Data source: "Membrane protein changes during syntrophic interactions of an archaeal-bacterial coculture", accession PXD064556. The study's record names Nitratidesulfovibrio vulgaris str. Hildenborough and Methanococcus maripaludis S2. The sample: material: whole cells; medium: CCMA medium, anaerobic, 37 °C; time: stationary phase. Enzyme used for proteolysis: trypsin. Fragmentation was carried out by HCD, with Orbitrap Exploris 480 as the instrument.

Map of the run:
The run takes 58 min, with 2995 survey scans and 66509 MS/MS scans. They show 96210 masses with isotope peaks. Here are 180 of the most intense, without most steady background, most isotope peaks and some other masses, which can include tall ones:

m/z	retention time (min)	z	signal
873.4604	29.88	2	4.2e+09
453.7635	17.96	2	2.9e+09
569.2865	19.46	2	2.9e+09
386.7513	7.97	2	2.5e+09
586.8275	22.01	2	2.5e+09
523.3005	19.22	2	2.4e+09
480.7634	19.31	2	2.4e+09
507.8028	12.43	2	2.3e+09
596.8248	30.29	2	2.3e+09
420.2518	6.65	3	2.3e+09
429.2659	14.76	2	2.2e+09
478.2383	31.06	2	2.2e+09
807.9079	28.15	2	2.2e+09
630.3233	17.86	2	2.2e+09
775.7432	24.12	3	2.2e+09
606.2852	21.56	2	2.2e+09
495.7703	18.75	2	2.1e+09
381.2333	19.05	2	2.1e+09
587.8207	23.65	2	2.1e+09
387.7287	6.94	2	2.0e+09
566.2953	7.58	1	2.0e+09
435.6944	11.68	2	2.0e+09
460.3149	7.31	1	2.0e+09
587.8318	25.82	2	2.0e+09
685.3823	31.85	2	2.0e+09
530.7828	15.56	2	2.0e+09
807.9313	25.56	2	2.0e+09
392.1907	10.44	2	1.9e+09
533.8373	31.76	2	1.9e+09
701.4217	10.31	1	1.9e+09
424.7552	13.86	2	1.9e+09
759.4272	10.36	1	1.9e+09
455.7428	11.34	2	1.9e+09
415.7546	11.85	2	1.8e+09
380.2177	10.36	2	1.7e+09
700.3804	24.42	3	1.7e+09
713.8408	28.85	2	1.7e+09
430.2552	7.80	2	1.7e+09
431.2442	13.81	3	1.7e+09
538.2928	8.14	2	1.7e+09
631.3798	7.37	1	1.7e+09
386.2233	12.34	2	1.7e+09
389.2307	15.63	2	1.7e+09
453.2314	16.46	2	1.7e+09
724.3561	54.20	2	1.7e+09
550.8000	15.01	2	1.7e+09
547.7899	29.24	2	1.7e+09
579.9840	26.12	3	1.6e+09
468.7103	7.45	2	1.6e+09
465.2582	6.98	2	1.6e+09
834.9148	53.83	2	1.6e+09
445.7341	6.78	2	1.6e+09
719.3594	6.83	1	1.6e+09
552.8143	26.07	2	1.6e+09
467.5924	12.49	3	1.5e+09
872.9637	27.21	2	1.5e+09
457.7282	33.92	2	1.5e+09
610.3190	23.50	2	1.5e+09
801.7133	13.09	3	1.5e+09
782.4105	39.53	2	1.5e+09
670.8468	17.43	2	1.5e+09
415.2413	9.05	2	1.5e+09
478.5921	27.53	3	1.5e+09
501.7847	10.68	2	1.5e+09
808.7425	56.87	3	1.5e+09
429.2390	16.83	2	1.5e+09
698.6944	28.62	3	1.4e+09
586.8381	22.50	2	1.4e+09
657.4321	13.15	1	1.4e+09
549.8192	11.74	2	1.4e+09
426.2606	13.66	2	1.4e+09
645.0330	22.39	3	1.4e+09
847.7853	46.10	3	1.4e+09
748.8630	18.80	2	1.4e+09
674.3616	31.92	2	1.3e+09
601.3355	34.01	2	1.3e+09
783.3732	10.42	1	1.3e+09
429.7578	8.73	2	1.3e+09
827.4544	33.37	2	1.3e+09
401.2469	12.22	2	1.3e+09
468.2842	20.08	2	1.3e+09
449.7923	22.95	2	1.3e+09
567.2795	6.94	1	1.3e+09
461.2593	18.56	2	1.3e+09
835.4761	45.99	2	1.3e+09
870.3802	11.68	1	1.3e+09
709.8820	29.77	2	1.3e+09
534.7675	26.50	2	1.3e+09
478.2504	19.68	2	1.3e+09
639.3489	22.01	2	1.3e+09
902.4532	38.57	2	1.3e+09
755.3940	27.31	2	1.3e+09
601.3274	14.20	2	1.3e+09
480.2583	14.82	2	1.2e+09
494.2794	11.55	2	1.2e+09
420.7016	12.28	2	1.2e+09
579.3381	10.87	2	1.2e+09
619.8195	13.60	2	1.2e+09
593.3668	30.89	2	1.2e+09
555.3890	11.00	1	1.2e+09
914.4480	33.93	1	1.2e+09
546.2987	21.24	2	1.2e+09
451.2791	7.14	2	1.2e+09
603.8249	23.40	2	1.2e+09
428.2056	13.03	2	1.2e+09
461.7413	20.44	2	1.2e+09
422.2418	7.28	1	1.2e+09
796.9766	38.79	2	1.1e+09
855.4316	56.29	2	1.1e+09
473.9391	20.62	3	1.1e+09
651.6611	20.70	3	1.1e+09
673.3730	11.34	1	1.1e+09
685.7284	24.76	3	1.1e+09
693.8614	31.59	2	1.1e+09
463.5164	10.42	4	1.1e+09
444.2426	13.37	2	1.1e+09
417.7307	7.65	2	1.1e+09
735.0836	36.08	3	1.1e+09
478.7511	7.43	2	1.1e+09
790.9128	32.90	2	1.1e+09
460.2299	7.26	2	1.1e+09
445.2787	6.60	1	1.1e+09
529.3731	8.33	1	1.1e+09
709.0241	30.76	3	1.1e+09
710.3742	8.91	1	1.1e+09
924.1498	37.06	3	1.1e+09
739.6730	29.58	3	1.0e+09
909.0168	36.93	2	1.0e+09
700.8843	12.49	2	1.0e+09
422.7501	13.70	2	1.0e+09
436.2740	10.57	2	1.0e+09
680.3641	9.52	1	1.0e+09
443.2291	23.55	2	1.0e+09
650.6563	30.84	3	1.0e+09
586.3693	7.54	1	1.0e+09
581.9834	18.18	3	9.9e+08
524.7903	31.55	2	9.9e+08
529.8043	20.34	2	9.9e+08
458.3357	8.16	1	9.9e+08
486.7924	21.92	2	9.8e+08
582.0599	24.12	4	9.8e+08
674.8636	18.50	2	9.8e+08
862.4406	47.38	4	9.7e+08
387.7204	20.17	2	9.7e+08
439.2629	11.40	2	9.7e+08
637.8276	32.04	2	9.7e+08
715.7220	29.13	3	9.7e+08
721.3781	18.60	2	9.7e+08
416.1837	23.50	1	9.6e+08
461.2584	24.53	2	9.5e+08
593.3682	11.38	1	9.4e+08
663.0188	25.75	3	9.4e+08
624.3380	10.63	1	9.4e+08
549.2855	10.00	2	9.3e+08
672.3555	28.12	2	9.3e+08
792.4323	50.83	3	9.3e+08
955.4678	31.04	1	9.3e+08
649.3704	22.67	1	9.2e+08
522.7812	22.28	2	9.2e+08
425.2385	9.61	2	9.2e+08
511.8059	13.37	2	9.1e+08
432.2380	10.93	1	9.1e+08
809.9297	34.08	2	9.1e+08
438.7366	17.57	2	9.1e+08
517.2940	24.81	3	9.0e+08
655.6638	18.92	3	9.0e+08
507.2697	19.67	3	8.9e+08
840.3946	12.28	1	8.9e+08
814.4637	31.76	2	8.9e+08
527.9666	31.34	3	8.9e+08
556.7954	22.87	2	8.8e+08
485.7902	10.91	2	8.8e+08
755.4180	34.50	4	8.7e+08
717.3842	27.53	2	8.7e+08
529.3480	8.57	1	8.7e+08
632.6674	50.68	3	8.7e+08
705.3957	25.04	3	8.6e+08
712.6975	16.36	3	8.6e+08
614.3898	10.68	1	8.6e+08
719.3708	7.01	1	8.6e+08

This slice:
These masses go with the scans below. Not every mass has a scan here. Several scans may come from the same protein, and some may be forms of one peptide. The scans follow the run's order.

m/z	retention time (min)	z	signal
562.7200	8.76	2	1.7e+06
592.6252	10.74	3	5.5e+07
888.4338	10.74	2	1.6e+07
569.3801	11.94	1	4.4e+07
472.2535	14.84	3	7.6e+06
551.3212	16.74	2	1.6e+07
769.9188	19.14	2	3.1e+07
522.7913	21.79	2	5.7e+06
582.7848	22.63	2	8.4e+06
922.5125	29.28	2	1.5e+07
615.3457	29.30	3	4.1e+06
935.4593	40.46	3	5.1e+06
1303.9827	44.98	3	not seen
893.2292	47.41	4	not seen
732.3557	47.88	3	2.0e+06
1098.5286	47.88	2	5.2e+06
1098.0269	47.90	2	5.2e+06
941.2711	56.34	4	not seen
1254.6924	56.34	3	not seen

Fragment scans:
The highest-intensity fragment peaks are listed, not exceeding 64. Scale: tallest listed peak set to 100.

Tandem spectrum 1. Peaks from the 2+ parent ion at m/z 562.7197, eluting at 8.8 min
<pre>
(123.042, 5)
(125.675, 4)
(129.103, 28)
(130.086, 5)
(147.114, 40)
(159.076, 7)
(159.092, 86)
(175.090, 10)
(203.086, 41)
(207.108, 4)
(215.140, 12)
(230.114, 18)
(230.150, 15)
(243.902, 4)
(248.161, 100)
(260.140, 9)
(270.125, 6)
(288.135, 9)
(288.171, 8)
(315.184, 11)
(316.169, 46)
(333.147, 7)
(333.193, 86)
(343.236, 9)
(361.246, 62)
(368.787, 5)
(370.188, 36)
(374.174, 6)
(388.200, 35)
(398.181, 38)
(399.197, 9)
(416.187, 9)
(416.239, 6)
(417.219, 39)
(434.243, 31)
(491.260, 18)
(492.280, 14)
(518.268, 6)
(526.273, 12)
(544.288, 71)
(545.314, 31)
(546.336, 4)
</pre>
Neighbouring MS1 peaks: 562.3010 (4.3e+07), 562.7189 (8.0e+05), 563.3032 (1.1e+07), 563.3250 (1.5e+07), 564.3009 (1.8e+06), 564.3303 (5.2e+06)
Peptide candidates: no reliable match

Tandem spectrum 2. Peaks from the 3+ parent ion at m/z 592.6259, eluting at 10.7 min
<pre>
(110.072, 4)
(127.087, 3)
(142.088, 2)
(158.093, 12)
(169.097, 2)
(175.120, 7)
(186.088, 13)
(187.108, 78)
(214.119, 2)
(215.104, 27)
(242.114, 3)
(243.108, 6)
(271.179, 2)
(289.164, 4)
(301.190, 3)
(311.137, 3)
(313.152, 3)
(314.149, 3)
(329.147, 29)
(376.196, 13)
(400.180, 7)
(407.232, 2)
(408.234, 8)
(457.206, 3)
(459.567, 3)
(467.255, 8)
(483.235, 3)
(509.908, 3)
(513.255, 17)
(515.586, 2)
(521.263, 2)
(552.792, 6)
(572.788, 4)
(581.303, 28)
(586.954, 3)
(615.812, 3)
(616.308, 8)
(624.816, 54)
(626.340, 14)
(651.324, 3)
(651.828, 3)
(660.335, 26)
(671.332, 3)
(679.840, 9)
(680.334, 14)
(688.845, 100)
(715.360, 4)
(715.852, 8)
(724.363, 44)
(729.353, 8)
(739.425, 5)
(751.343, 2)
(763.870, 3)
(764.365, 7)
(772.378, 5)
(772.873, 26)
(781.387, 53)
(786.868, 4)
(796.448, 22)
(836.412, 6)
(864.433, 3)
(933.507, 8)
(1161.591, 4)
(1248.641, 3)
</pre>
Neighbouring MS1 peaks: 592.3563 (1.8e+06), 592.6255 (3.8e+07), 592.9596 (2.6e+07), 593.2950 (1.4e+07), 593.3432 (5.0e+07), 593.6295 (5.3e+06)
Peptide candidates:
  DVNAGASGGNHGLLHSGGR (confidence 0.99)
Annotated peaks:
110.07 → imm H
158.09 → y1-NH3
175.12 → y1
186.09 → internal-NA
187.11 → a2
214.12 → internal-VN
215.10 → b2
243.11 → internal-NAG
289.16 → y3
311.14 → b3-H2O
314.15 → internal-NAGA
329.15 → b3
376.20 → y4
400.18 → b4
457.21 → b5
467.26 → y9(2+)
513.26 → y5
521.26 → y17(3+)
552.79 → y11(2+)
572.79 → y12-NH3(2+)
581.30 → y12(2+)
586.95 → parent-NH3(3+)
615.81 → y13-H2O(2+)
616.31 → y13-NH3(2+)
624.82 → y13(2+)
626.34 → y6
651.32 → y14-H2O(2+)
651.83 → y14-NH3(2+)
660.34 → y14(2+)
679.84 → y15-H2O(2+)
680.33 → y15-NH3(2+)
688.85 → y15(2+)
715.36 → y16-H2O(2+)
715.85 → y16-NH3(2+)
724.36 → y16(2+)
739.43 → y7
763.87 → b17-H2O(2+)
772.38 → y17-H2O(2+)
772.87 → b17(2+)
781.39 → y17(2+)
796.45 → y8
933.51 → y9
1161.59 → y12

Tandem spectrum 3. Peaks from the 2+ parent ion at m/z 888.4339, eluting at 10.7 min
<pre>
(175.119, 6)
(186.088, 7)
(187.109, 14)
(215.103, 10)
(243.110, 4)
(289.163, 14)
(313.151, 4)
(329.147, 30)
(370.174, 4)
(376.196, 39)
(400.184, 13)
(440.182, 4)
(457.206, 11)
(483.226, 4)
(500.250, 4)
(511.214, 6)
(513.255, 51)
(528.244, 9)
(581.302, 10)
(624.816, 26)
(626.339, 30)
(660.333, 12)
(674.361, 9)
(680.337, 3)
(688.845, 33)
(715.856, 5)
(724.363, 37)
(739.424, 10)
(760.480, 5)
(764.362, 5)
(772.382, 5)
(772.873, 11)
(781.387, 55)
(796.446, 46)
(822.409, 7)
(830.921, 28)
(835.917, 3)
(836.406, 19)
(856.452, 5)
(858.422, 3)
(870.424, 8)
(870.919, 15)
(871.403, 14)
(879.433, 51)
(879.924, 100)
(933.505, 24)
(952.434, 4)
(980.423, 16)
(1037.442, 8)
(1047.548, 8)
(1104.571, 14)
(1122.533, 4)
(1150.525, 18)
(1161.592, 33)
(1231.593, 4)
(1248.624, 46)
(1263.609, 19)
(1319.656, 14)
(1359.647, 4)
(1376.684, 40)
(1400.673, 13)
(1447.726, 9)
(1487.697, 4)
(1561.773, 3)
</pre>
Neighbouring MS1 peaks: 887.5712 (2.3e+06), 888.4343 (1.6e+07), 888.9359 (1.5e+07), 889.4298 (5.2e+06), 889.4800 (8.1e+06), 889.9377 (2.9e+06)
The same neutral mass as scan 2, in a different charge state and at about the same time. Shared peaks include that scan's y9, y12, y12(2+), y13(2+), y14(2+), y15(2+), y16(2+) and y17(2+).
Peptide candidates:
  DVNAGASGGNHGLLHSGGR (confidence 0.99)
Annotated peaks:
175.12 → y1
186.09 → internal-NA
187.11 → a2
215.10 → b2
243.11 → internal-NAG
289.16 → y3
329.15 → b3
376.20 → y4
400.18 → b4
440.18 → b5-NH3
457.21 → b5
500.25 → a6
511.21 → b6-NH3
513.26 → y5
528.24 → b6
581.30 → y12(2+)
624.82 → y13(2+)
626.34 → y6
660.33 → y14(2+)
680.34 → y15-NH3(2+)
688.85 → y15(2+)
715.86 → y16-NH3(2+)
724.36 → y16(2+)
739.42 → y7
772.38 → y17-H2O(2+)
772.87 → b17(2+)
781.39 → y17(2+)
796.45 → y8
822.41 → y18-NH3(2+)
830.92 → y18(2+)
879.43 → parent-H2O(2+)
879.92 → parent-NH3(2+)
933.51 → y9
980.42 → b11
1037.44 → b12
1047.55 → y10
1104.57 → y11
1122.53 → a13
1150.53 → b13
1161.59 → y12
1231.59 → y13-NH3
1248.62 → y13
1263.61 → b14
1319.66 → y14
1359.65 → y15-NH3
1376.68 → y15
1400.67 → b15
1447.73 → y16
1487.70 → b16
1561.77 → y17

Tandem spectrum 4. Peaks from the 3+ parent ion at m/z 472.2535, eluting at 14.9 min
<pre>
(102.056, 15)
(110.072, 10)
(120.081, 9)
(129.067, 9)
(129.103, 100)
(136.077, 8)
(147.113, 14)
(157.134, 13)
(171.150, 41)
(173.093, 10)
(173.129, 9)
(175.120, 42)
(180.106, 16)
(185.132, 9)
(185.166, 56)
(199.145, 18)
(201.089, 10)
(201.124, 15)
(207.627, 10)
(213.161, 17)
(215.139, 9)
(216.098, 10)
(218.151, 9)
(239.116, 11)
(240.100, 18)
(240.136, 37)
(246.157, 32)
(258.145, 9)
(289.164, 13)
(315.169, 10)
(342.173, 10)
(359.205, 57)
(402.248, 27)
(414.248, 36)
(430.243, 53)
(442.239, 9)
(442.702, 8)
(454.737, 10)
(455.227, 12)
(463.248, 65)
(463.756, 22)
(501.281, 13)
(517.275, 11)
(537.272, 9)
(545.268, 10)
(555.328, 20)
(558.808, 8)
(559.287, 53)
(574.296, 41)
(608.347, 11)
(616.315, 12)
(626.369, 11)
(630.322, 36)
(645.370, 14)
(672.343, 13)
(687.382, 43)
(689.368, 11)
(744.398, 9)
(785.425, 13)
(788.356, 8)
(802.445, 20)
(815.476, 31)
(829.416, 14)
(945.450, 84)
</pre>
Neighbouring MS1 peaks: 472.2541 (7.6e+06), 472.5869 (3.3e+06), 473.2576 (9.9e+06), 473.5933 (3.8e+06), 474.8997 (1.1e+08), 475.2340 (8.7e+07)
Peptide candidates:
  LGDIGNISAGGTPSR (confidence 0.45)
Annotated peaks:
175.12 → y1
180.11 → y3(2+)
258.15 → a3
359.21 → y3
442.24 → y4-H2O
517.28 → y5
574.30 → y6

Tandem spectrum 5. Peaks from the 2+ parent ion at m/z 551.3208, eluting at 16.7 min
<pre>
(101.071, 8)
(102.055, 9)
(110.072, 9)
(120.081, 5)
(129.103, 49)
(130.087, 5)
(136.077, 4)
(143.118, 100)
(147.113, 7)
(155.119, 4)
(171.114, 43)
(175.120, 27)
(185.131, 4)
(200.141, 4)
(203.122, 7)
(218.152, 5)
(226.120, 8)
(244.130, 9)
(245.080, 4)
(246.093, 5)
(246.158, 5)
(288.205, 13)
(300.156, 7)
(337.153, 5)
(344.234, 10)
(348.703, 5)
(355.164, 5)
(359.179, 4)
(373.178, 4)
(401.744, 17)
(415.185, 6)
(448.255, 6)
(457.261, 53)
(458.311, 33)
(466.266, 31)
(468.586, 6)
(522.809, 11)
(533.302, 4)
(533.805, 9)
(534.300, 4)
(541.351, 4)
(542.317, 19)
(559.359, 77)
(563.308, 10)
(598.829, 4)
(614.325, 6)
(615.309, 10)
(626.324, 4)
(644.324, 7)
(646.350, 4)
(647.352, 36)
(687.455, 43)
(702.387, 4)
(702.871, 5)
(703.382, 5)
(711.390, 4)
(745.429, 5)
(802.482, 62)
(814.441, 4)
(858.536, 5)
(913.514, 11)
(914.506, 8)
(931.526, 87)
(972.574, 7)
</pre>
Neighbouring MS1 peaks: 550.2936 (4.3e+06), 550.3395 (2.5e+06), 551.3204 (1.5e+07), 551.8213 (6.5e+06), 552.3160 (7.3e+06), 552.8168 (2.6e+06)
Peptide candidates:
  GIEDKTGILR (confidence 0.99)
Annotated peaks:
102.06 → imm E
143.12 → a2
171.11 → b2
175.12 → y1
244.13 → internal-DK
245.08 → internal-ED
288.21 → y2
300.16 → b3
344.23 → y6(2+)
401.74 → y7(2+)
415.19 → b4
457.26 → y8-H2O(2+)
458.31 → y4
466.27 → y8(2+)
522.81 → y9(2+)
541.35 → y5-H2O
542.32 → parent-H2O(2+)
559.36 → y5
626.32 → b6-H2O
644.32 → b6
687.46 → y6
802.48 → y7
814.44 → b8
913.51 → y8-H2O
914.51 → y8-NH3
931.53 → y8

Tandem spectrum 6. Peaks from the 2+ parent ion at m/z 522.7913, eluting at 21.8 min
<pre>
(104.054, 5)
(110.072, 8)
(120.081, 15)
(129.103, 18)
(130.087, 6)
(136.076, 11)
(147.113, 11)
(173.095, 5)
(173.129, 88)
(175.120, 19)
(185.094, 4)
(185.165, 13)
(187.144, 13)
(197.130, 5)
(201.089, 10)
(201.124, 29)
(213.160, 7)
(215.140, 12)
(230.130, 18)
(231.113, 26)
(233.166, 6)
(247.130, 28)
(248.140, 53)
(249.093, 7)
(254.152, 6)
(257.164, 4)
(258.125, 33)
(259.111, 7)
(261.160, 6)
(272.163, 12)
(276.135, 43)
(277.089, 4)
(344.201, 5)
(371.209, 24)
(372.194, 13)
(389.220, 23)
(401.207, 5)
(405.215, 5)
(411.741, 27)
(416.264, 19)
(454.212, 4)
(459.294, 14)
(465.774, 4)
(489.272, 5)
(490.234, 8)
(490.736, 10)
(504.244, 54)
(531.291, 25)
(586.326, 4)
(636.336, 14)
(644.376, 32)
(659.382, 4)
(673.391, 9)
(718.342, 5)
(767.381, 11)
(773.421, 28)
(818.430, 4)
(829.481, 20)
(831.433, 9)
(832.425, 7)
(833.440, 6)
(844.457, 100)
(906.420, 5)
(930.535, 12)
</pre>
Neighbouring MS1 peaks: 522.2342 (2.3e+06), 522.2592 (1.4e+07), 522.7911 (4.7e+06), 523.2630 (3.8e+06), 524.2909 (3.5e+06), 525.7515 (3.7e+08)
Peptide candidates:
  SIAEIDAVAR (confidence 0.99)
Annotated peaks:
173.13 → a2
175.12 → y1
201.12 → b2
254.15 → b3-H2O
272.16 → b3
401.21 → b4
416.26 → y4
531.29 → y5
644.38 → y6
773.42 → y7
844.46 → y8

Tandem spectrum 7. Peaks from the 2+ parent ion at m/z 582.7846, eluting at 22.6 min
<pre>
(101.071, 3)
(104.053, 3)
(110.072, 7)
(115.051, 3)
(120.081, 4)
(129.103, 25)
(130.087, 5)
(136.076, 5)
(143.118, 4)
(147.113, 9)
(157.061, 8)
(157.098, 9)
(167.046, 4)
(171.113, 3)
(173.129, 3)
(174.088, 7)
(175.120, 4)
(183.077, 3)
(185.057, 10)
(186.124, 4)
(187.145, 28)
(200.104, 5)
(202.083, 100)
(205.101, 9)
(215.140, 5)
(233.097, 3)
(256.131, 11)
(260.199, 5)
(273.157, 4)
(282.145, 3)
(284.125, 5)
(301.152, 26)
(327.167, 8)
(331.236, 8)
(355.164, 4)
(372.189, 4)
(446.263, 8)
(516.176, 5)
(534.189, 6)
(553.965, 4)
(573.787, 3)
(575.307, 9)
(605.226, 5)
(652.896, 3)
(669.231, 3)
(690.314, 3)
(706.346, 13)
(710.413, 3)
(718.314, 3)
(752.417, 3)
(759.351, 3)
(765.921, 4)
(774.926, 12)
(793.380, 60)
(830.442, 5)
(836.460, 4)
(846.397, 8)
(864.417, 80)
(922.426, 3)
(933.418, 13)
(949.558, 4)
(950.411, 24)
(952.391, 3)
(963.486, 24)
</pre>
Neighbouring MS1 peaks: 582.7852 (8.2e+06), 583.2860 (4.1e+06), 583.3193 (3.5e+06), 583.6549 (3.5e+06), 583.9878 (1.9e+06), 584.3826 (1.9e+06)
Peptide candidates:
  SNVASMEDALK (confidence 0.99)
Annotated peaks:
104.05 → imm M
129.10 → y1-H2O
130.09 → y1-NH3
143.12 → internal-VA-CO
147.11 → y1
171.11 → internal-VA
174.09 → a2
185.06 → b2-NH3
202.08 → b2
260.20 → y2
273.16 → a3
284.13 → b3-NH3
301.15 → b3
331.24 → y3
355.16 → b4-NH3
372.19 → b4
446.26 → y4
575.31 → y5
706.35 → y6
793.38 → y7
864.42 → y8
963.49 → y9

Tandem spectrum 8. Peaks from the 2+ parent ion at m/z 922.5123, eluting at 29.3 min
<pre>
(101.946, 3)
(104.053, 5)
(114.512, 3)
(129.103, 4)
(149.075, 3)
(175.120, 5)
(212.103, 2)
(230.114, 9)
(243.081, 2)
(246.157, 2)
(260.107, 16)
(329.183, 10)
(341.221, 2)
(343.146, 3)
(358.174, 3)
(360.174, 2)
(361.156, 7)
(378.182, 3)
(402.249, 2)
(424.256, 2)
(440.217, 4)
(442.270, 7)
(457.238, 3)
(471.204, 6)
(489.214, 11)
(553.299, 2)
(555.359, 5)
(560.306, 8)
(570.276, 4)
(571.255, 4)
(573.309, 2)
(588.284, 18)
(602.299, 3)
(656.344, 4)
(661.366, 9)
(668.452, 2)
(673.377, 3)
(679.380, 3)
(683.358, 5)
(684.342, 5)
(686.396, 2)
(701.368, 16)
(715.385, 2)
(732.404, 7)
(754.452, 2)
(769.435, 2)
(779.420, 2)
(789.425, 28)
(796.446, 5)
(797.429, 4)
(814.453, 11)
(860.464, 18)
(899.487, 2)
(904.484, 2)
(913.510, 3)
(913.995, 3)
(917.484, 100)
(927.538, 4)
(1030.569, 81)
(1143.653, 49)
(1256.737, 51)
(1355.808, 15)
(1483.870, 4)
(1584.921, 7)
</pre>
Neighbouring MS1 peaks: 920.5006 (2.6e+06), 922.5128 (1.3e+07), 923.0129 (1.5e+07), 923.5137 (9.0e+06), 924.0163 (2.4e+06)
Peptide candidates:
  MQTQVLIIGAGATGTGVAR (confidence 0.99)
Annotated peaks:
104.05 → imm M
175.12 → y1
212.10 → internal-QT-H2O
230.11 → internal-QT
243.08 → b2-NH3
246.16 → y2
260.11 → b2
329.18 → internal-TQV
341.22 → internal-QVL
343.15 → b3-H2O
358.17 → internal-QTQ
361.16 → b3
402.25 → y4
442.27 → internal-TQVL
471.20 → b4-H2O
489.21 → b4
570.28 → b5-H2O
571.26 → b5-NH3
588.28 → b5
661.37 → y7
673.38 → a6
683.36 → b6-H2O
684.34 → b6-NH3
701.37 → b6
732.40 → y8
789.43 → y9
796.45 → b7-H2O
797.43 → b7-NH3
814.45 → b7
860.46 → y10
913.51 → parent-H2O(2+)
914.00 → parent-NH3(2+)
917.48 → y11
927.54 → b8
1030.57 → y12
1143.65 → y13
1256.74 → y14
1355.81 → y15
1483.87 → y16
1584.92 → y17

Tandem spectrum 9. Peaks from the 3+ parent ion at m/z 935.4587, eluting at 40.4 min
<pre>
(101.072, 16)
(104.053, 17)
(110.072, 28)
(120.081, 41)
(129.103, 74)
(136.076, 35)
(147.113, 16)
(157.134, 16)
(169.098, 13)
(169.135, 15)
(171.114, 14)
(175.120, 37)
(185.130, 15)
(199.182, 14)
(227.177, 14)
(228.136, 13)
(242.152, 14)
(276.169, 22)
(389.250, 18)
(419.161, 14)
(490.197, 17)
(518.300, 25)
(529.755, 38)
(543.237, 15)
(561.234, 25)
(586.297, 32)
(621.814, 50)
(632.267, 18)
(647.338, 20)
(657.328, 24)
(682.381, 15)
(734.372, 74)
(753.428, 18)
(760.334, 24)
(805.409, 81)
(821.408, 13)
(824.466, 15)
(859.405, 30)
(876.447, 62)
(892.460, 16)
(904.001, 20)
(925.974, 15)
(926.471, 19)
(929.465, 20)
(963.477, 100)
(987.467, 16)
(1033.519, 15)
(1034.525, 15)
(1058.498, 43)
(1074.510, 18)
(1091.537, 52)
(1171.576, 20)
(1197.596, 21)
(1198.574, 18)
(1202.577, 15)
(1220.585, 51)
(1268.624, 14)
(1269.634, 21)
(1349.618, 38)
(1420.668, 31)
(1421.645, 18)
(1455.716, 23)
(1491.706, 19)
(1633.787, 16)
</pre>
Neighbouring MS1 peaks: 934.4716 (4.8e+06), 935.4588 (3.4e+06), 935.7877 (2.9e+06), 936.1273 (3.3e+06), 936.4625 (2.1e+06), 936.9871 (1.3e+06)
Peptide candidates:
  MTDAAAAQVQAIAAAAEEQSAASEQ[Deamidated]ITR (confidence 0.99)
Annotated peaks:
101.07 → imm Q
104.05 → imm M
157.13 → internal-AI-CO
175.12 → y1
185.13 → internal-AI
228.14 → internal-QV
276.17 → y2
389.25 → y3
419.16 → b4
490.20 → b5
518.30 → y4
561.23 → b6
632.27 → b7
647.34 → y5
734.37 → y6
760.33 → b8
805.41 → y7
859.41 → b9
876.45 → y8
929.47 → parent-H2O(3+)
963.48 → y9
987.47 → b10
1058.50 → b11
1074.51 → y10-NH3
1091.54 → y10
1171.58 → b12
1202.58 → y11-H2O
1220.59 → y11
1349.62 → y12
1420.67 → y13
1455.72 → b16
1491.71 → y14
1633.79 → y16

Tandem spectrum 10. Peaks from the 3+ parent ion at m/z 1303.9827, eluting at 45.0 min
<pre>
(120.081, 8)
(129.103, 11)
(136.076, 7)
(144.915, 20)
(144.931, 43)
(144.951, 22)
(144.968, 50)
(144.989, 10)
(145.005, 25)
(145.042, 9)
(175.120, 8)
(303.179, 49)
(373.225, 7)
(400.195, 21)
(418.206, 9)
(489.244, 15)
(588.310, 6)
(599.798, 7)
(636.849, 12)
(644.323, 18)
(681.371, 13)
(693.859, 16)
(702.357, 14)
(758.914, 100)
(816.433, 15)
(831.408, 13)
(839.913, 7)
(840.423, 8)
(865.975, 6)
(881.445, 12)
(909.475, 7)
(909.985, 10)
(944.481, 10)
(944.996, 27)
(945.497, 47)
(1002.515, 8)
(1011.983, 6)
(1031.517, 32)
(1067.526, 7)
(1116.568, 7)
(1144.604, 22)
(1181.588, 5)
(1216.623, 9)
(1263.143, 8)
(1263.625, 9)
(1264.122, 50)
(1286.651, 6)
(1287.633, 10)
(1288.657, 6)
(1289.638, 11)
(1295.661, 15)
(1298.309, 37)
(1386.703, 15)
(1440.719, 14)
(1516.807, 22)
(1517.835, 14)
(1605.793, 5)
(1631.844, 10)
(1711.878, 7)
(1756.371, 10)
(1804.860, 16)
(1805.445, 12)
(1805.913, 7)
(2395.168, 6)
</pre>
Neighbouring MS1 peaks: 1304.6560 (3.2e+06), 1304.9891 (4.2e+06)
Peptide candidates:
  RNEPAIAESTFAVYEVEDASVDPFKLSLENVADAGR (confidence 0.99)
Annotated peaks:
120.08 → imm F
136.08 → imm Y
175.12 → y1
303.18 → y3
373.23 → internal-PFK
400.20 → b3
418.21 → y4
489.24 → y5
588.31 → y6
599.80 → b11-H2O(2+)
636.85 → y12(2+)
644.32 → b12(2+)
681.37 → b6
693.86 → b13(2+)
702.36 → y7
758.91 → y14(2+)
816.43 → y15(2+)
831.41 → y8
839.91 → b15(2+)
881.45 → b8
909.48 → y17(2+)
909.99 → y17(2+) iso1
944.48 → y9
945.00 → y18(2+)
945.50 → y18(2+) iso1
1002.52 → y19(2+)
1031.52 → y10
1116.57 → y21(2+)
1144.60 → y11
1287.63 → b12
1298.31 → parent-NH3(3+)
1386.70 → b13
1516.81 → y14
1631.84 → y15

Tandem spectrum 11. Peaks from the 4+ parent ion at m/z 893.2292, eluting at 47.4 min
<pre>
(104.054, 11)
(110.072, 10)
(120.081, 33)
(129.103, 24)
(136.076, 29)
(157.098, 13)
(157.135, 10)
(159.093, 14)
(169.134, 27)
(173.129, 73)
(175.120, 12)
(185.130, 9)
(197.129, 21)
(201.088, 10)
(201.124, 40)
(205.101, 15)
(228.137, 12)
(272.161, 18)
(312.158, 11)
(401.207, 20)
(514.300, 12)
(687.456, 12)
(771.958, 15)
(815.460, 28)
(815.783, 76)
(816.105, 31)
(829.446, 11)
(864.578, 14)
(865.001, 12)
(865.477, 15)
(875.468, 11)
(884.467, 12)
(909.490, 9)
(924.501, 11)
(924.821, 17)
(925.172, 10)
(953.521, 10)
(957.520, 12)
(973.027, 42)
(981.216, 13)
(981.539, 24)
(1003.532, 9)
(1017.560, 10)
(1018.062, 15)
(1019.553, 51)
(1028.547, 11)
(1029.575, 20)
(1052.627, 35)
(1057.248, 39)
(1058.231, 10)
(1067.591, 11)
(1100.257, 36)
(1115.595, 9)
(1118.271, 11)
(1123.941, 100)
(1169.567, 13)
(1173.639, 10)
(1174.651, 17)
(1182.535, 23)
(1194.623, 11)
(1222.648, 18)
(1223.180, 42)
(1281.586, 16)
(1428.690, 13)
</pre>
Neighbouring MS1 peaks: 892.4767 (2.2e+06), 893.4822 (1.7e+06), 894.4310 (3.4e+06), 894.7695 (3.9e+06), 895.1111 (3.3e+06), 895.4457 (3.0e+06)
Compared with scan 6, the neutral mass is about 2525.32 Da heavier. Recurring here: that scan's b2, b3, b4 and y1.
Peptide candidates:
  SIAEIDAVARDNGSLLSEADTAIRGIEDKTGILR (confidence 0.90)
Annotated peaks:
173.13 → a2
175.12 → y1
201.12 → b2
272.16 → b3
401.21 → b4
514.30 → y9-NH3(2+)
687.46 → y6
771.96 → y14(2+)
865.00 → y16(2+)
924.50 → y26(3+)
957.52 → y27(3+)
973.03 → y18(2+)
981.22 → y28(3+)
1019.55 → y29(3+)
1029.58 → y19(2+)
1057.25 → y30(3+)
1100.26 → y31(3+)
1123.94 → y32(3+)

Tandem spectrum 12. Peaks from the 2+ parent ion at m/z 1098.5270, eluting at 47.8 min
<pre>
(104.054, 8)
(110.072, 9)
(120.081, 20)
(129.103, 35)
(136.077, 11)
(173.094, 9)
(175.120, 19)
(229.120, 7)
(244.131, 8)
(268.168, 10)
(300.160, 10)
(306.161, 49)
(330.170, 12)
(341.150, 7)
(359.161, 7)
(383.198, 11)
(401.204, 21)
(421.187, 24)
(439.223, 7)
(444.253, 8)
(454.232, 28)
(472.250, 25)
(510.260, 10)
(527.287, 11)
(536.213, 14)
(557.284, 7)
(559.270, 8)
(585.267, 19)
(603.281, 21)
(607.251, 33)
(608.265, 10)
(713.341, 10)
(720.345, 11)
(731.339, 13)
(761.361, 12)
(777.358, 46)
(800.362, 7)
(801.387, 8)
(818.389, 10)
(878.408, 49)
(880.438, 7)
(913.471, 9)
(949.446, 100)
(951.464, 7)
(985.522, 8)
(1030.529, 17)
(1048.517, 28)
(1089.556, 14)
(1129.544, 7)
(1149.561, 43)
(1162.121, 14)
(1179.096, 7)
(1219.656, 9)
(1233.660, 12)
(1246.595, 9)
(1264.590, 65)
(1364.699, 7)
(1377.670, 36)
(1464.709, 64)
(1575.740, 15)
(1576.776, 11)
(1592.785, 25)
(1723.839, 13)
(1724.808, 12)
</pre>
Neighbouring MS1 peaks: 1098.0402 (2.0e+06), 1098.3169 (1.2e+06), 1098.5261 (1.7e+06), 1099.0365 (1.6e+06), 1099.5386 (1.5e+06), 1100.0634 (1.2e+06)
Peptide candidates:
  ATLDAMQSLDTVATGLADDMR picked at isotope +1 (confidence 0.99)
Annotated peaks:
104.05 → imm M
173.09 → b2
175.12 → y1
229.12 → internal-LD
268.17 → b3-H2O
306.16 → y2
330.17 → internal-TLD
383.20 → b4-H2O
401.20 → b4
421.19 → y3
454.23 → b5-H2O
536.21 → y4
585.27 → b6-H2O
603.28 → b6
607.25 → y5
713.34 → b7-H2O
720.35 → y6
731.34 → b7
777.36 → y7
800.36 → b8-H2O
878.41 → y8
949.45 → y9
1048.52 → y10
1149.56 → y11
1246.60 → b12
1264.59 → y12
1377.67 → y13
1464.71 → y14
1575.74 → y15-NH3
1592.79 → y15

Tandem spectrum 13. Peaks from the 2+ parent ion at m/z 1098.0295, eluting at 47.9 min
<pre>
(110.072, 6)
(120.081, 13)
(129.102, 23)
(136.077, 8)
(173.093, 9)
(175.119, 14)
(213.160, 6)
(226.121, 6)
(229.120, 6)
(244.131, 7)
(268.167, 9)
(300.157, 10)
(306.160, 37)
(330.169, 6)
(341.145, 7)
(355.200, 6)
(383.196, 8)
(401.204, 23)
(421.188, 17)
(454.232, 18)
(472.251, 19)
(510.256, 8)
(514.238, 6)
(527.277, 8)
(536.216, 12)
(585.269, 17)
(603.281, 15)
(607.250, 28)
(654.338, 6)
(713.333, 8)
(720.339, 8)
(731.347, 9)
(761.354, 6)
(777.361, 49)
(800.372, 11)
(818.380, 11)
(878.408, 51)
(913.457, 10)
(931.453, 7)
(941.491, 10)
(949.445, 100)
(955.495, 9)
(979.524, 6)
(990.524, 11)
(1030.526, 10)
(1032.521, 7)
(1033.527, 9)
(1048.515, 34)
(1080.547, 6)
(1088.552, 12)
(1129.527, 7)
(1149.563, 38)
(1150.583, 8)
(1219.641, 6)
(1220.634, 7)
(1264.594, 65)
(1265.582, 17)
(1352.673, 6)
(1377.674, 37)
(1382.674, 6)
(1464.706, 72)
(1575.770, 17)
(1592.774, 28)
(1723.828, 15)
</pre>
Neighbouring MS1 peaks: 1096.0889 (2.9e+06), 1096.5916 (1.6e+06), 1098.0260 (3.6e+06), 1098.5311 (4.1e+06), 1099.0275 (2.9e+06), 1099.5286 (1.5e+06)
Peptide candidates:
  ATLDAMQSLDTVATGLADDMR (confidence 0.99)
Annotated peaks:
173.09 → b2
175.12 → y1
229.12 → internal-LD
268.17 → b3-H2O
300.16 → internal-LDA
306.16 → y2
330.17 → internal-TLD
383.20 → b4-H2O
401.20 → b4
421.19 → y3
454.23 → b5-H2O
536.22 → y4
585.27 → b6-H2O
603.28 → b6
607.25 → y5
713.33 → b7-H2O
720.34 → y6
731.35 → b7
777.36 → y7
800.37 → b8-H2O
818.38 → b8
878.41 → y8
913.46 → b9-H2O
931.45 → b9
949.45 → y9
1048.52 → y10
1129.53 → b11-H2O
1149.56 → y11
1264.59 → y12
1377.67 → y13
1464.71 → y14
1592.77 → y15
1723.83 → y16

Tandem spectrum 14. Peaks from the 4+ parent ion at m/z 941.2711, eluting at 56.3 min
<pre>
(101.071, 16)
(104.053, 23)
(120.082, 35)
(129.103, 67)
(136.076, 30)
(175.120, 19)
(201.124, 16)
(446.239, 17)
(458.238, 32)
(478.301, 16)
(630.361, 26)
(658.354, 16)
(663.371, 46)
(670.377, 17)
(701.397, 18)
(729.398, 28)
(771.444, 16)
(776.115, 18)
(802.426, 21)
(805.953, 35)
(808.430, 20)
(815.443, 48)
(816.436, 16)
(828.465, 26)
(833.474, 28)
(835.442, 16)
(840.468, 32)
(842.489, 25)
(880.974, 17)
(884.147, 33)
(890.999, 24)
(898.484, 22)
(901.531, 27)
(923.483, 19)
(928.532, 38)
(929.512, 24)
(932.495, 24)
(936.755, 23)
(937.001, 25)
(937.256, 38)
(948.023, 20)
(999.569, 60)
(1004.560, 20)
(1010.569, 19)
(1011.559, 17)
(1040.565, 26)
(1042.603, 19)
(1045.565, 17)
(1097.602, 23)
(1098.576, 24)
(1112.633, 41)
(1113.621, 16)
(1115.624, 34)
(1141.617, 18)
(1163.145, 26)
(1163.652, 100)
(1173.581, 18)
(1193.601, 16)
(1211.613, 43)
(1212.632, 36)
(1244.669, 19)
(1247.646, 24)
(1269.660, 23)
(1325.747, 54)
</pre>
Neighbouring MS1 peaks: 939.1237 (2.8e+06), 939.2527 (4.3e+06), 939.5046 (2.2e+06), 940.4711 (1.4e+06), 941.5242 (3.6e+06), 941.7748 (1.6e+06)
Peptide candidates:
  KLDAQSAAIDKVVNVINDIADQTNLLALNAAIEAAR (confidence 0.90)
Annotated peaks:
101.07 → imm Q
175.12 → y1
446.24 → y4
630.36 → y6
670.38 → b13(2+)
701.40 → y7
808.43 → b23(3+)
815.44 → y8
833.47 → b16(2+)
880.97 → y34(4+)
884.15 → b25(3+)
898.48 → b9
928.53 → y9
936.76 → parent-H2O(4+)
937.00 → parent-NH3(4+)
937.26 → parent-NH3(4+) iso1
948.02 → b18(2+)
999.57 → y10
1004.56 → b19(2+)
1040.57 → y30(3+)
1097.60 → b21(2+)
1112.63 → y11
1141.62 → b11

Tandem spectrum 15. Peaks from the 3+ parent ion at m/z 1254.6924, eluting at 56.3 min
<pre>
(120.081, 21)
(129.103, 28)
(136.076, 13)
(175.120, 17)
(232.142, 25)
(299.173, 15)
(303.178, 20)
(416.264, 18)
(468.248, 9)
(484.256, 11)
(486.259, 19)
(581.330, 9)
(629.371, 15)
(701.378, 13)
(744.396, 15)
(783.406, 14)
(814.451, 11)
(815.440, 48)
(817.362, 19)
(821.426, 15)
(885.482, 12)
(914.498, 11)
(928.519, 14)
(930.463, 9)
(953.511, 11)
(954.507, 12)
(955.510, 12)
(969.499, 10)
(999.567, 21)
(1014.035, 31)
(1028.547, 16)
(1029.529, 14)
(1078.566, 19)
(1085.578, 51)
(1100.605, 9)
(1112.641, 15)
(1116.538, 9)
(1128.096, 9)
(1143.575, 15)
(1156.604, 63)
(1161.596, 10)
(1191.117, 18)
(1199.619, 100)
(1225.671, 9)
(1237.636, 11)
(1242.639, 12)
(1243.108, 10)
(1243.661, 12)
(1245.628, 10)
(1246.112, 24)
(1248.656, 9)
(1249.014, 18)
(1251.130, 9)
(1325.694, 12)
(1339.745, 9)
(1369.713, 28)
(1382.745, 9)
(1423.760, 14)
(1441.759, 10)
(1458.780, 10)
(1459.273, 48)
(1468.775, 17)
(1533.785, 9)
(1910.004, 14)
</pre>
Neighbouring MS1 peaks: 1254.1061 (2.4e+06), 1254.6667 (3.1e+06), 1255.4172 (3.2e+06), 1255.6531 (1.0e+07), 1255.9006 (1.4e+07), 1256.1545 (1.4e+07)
The same neutral mass as scan 14, in a different charge state and at about the same time. Shared peaks include scan 14's y1, y8, y9, y10 and y11.
Peptide candidates:
  KLDAQSAAIDKVVNVINDIADQTNLLALNAAIEAAR (confidence 0.60)
Annotated peaks:
175.12 → y1
815.44 → y8
928.52 → y9
999.57 → y10
1112.64 → y11
1161.60 → b22(2+)
1249.01 → parent-NH3(3+)
1325.69 → b25(2+)
1339.75 → b13
1423.76 → y27-H2O(2+)

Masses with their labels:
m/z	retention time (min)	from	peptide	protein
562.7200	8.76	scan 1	unknown	-
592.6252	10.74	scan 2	DVNAGASGGNHGLLHSGGR	Anaerobic glycerol-3-phosphate dehydrogenase, A subunit, putative (Q72AQ2)
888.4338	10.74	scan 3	DVNAGASGGNHGLLHSGGR	Anaerobic glycerol-3-phosphate dehydrogenase, A subunit, putative (Q72AQ2)
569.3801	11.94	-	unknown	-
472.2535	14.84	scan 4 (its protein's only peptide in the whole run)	LGDIGNISAGGTPSR (only a guess)	Type I restriction enzyme S subunit (A0A7J9PHJ8), if the peptide is right (rests on one peptide)
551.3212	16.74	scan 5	GIEDKTGILR	Methyl-accepting chemotaxis protein (Q72F70)
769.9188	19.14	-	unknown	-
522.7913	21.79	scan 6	SIAEIDAVAR	Methyl-accepting chemotaxis protein (Q72F70)
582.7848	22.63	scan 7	SNVASMEDALK	Methyl-accepting chemotaxis protein (Q72F70)
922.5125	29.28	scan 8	MQTQVLIIGAGATGTGVAR	Anaerobic glycerol-3-phosphate dehydrogenase, A subunit, putative (Q72AQ2)
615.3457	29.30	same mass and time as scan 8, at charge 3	MQTQVLIIGAGATGTGVAR	Anaerobic glycerol-3-phosphate dehydrogenase, A subunit, putative (Q72AQ2)
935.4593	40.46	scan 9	MTDAAAAQVQAIAAAAEEQSAASEQ[Deamidated]ITR	Methyl-accepting chemotaxis protein (Q72F70)
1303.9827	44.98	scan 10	RNEPAIAESTFAVYEVEDASVDPFKLSLENVADAGR	Anaerobic glycerol-3-phosphate dehydrogenase, A subunit, putative (Q72AQ2)
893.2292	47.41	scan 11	SIAEIDAVARDNGSLLSEADTAIRGIEDKTGILR	Methyl-accepting chemotaxis protein (Q72F70)
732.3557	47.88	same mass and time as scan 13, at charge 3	ATLDAMQSLDTVATGLADDMR	Methyl-accepting chemotaxis protein (Q72F70)
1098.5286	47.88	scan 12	ATLDAMQSLDTVATGLADDMR picked at isotope +1	Methyl-accepting chemotaxis protein (Q72F70)
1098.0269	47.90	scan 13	ATLDAMQSLDTVATGLADDMR	Methyl-accepting chemotaxis protein (Q72F70)
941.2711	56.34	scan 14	KLDAQSAAIDKVVNVINDIADQTNLLALNAAIEAAR	Methyl-accepting chemotaxis protein (Q72F70)
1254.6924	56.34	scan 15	KLDAQSAAIDKVVNVINDIADQTNLLALNAAIEAAR (uncertain)	Methyl-accepting chemotaxis protein (Q72F70), if the peptide is right

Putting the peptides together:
- Scans 2, 3, 8 and 10: 3 peptides of Anaerobic glycerol-3-phosphate dehydrogenase, A subunit, putative (DVU_1940, Q72AQ2, Nitratidesulfovibrio vulgaris). These scans cover residues 1-19, 35-53 and 122-157 of its 516 residues.
- Scans 5, 6, 7, 9, 11, 12, 13 and 14: 7 peptides of Methyl-accepting chemotaxis protein (DVU_0344, Q72F70, Nitratidesulfovibrio vulgaris). These scans cover residues 439-495, 537-547 and 569-630 of its 642 residues. Scan 15 may belong here too.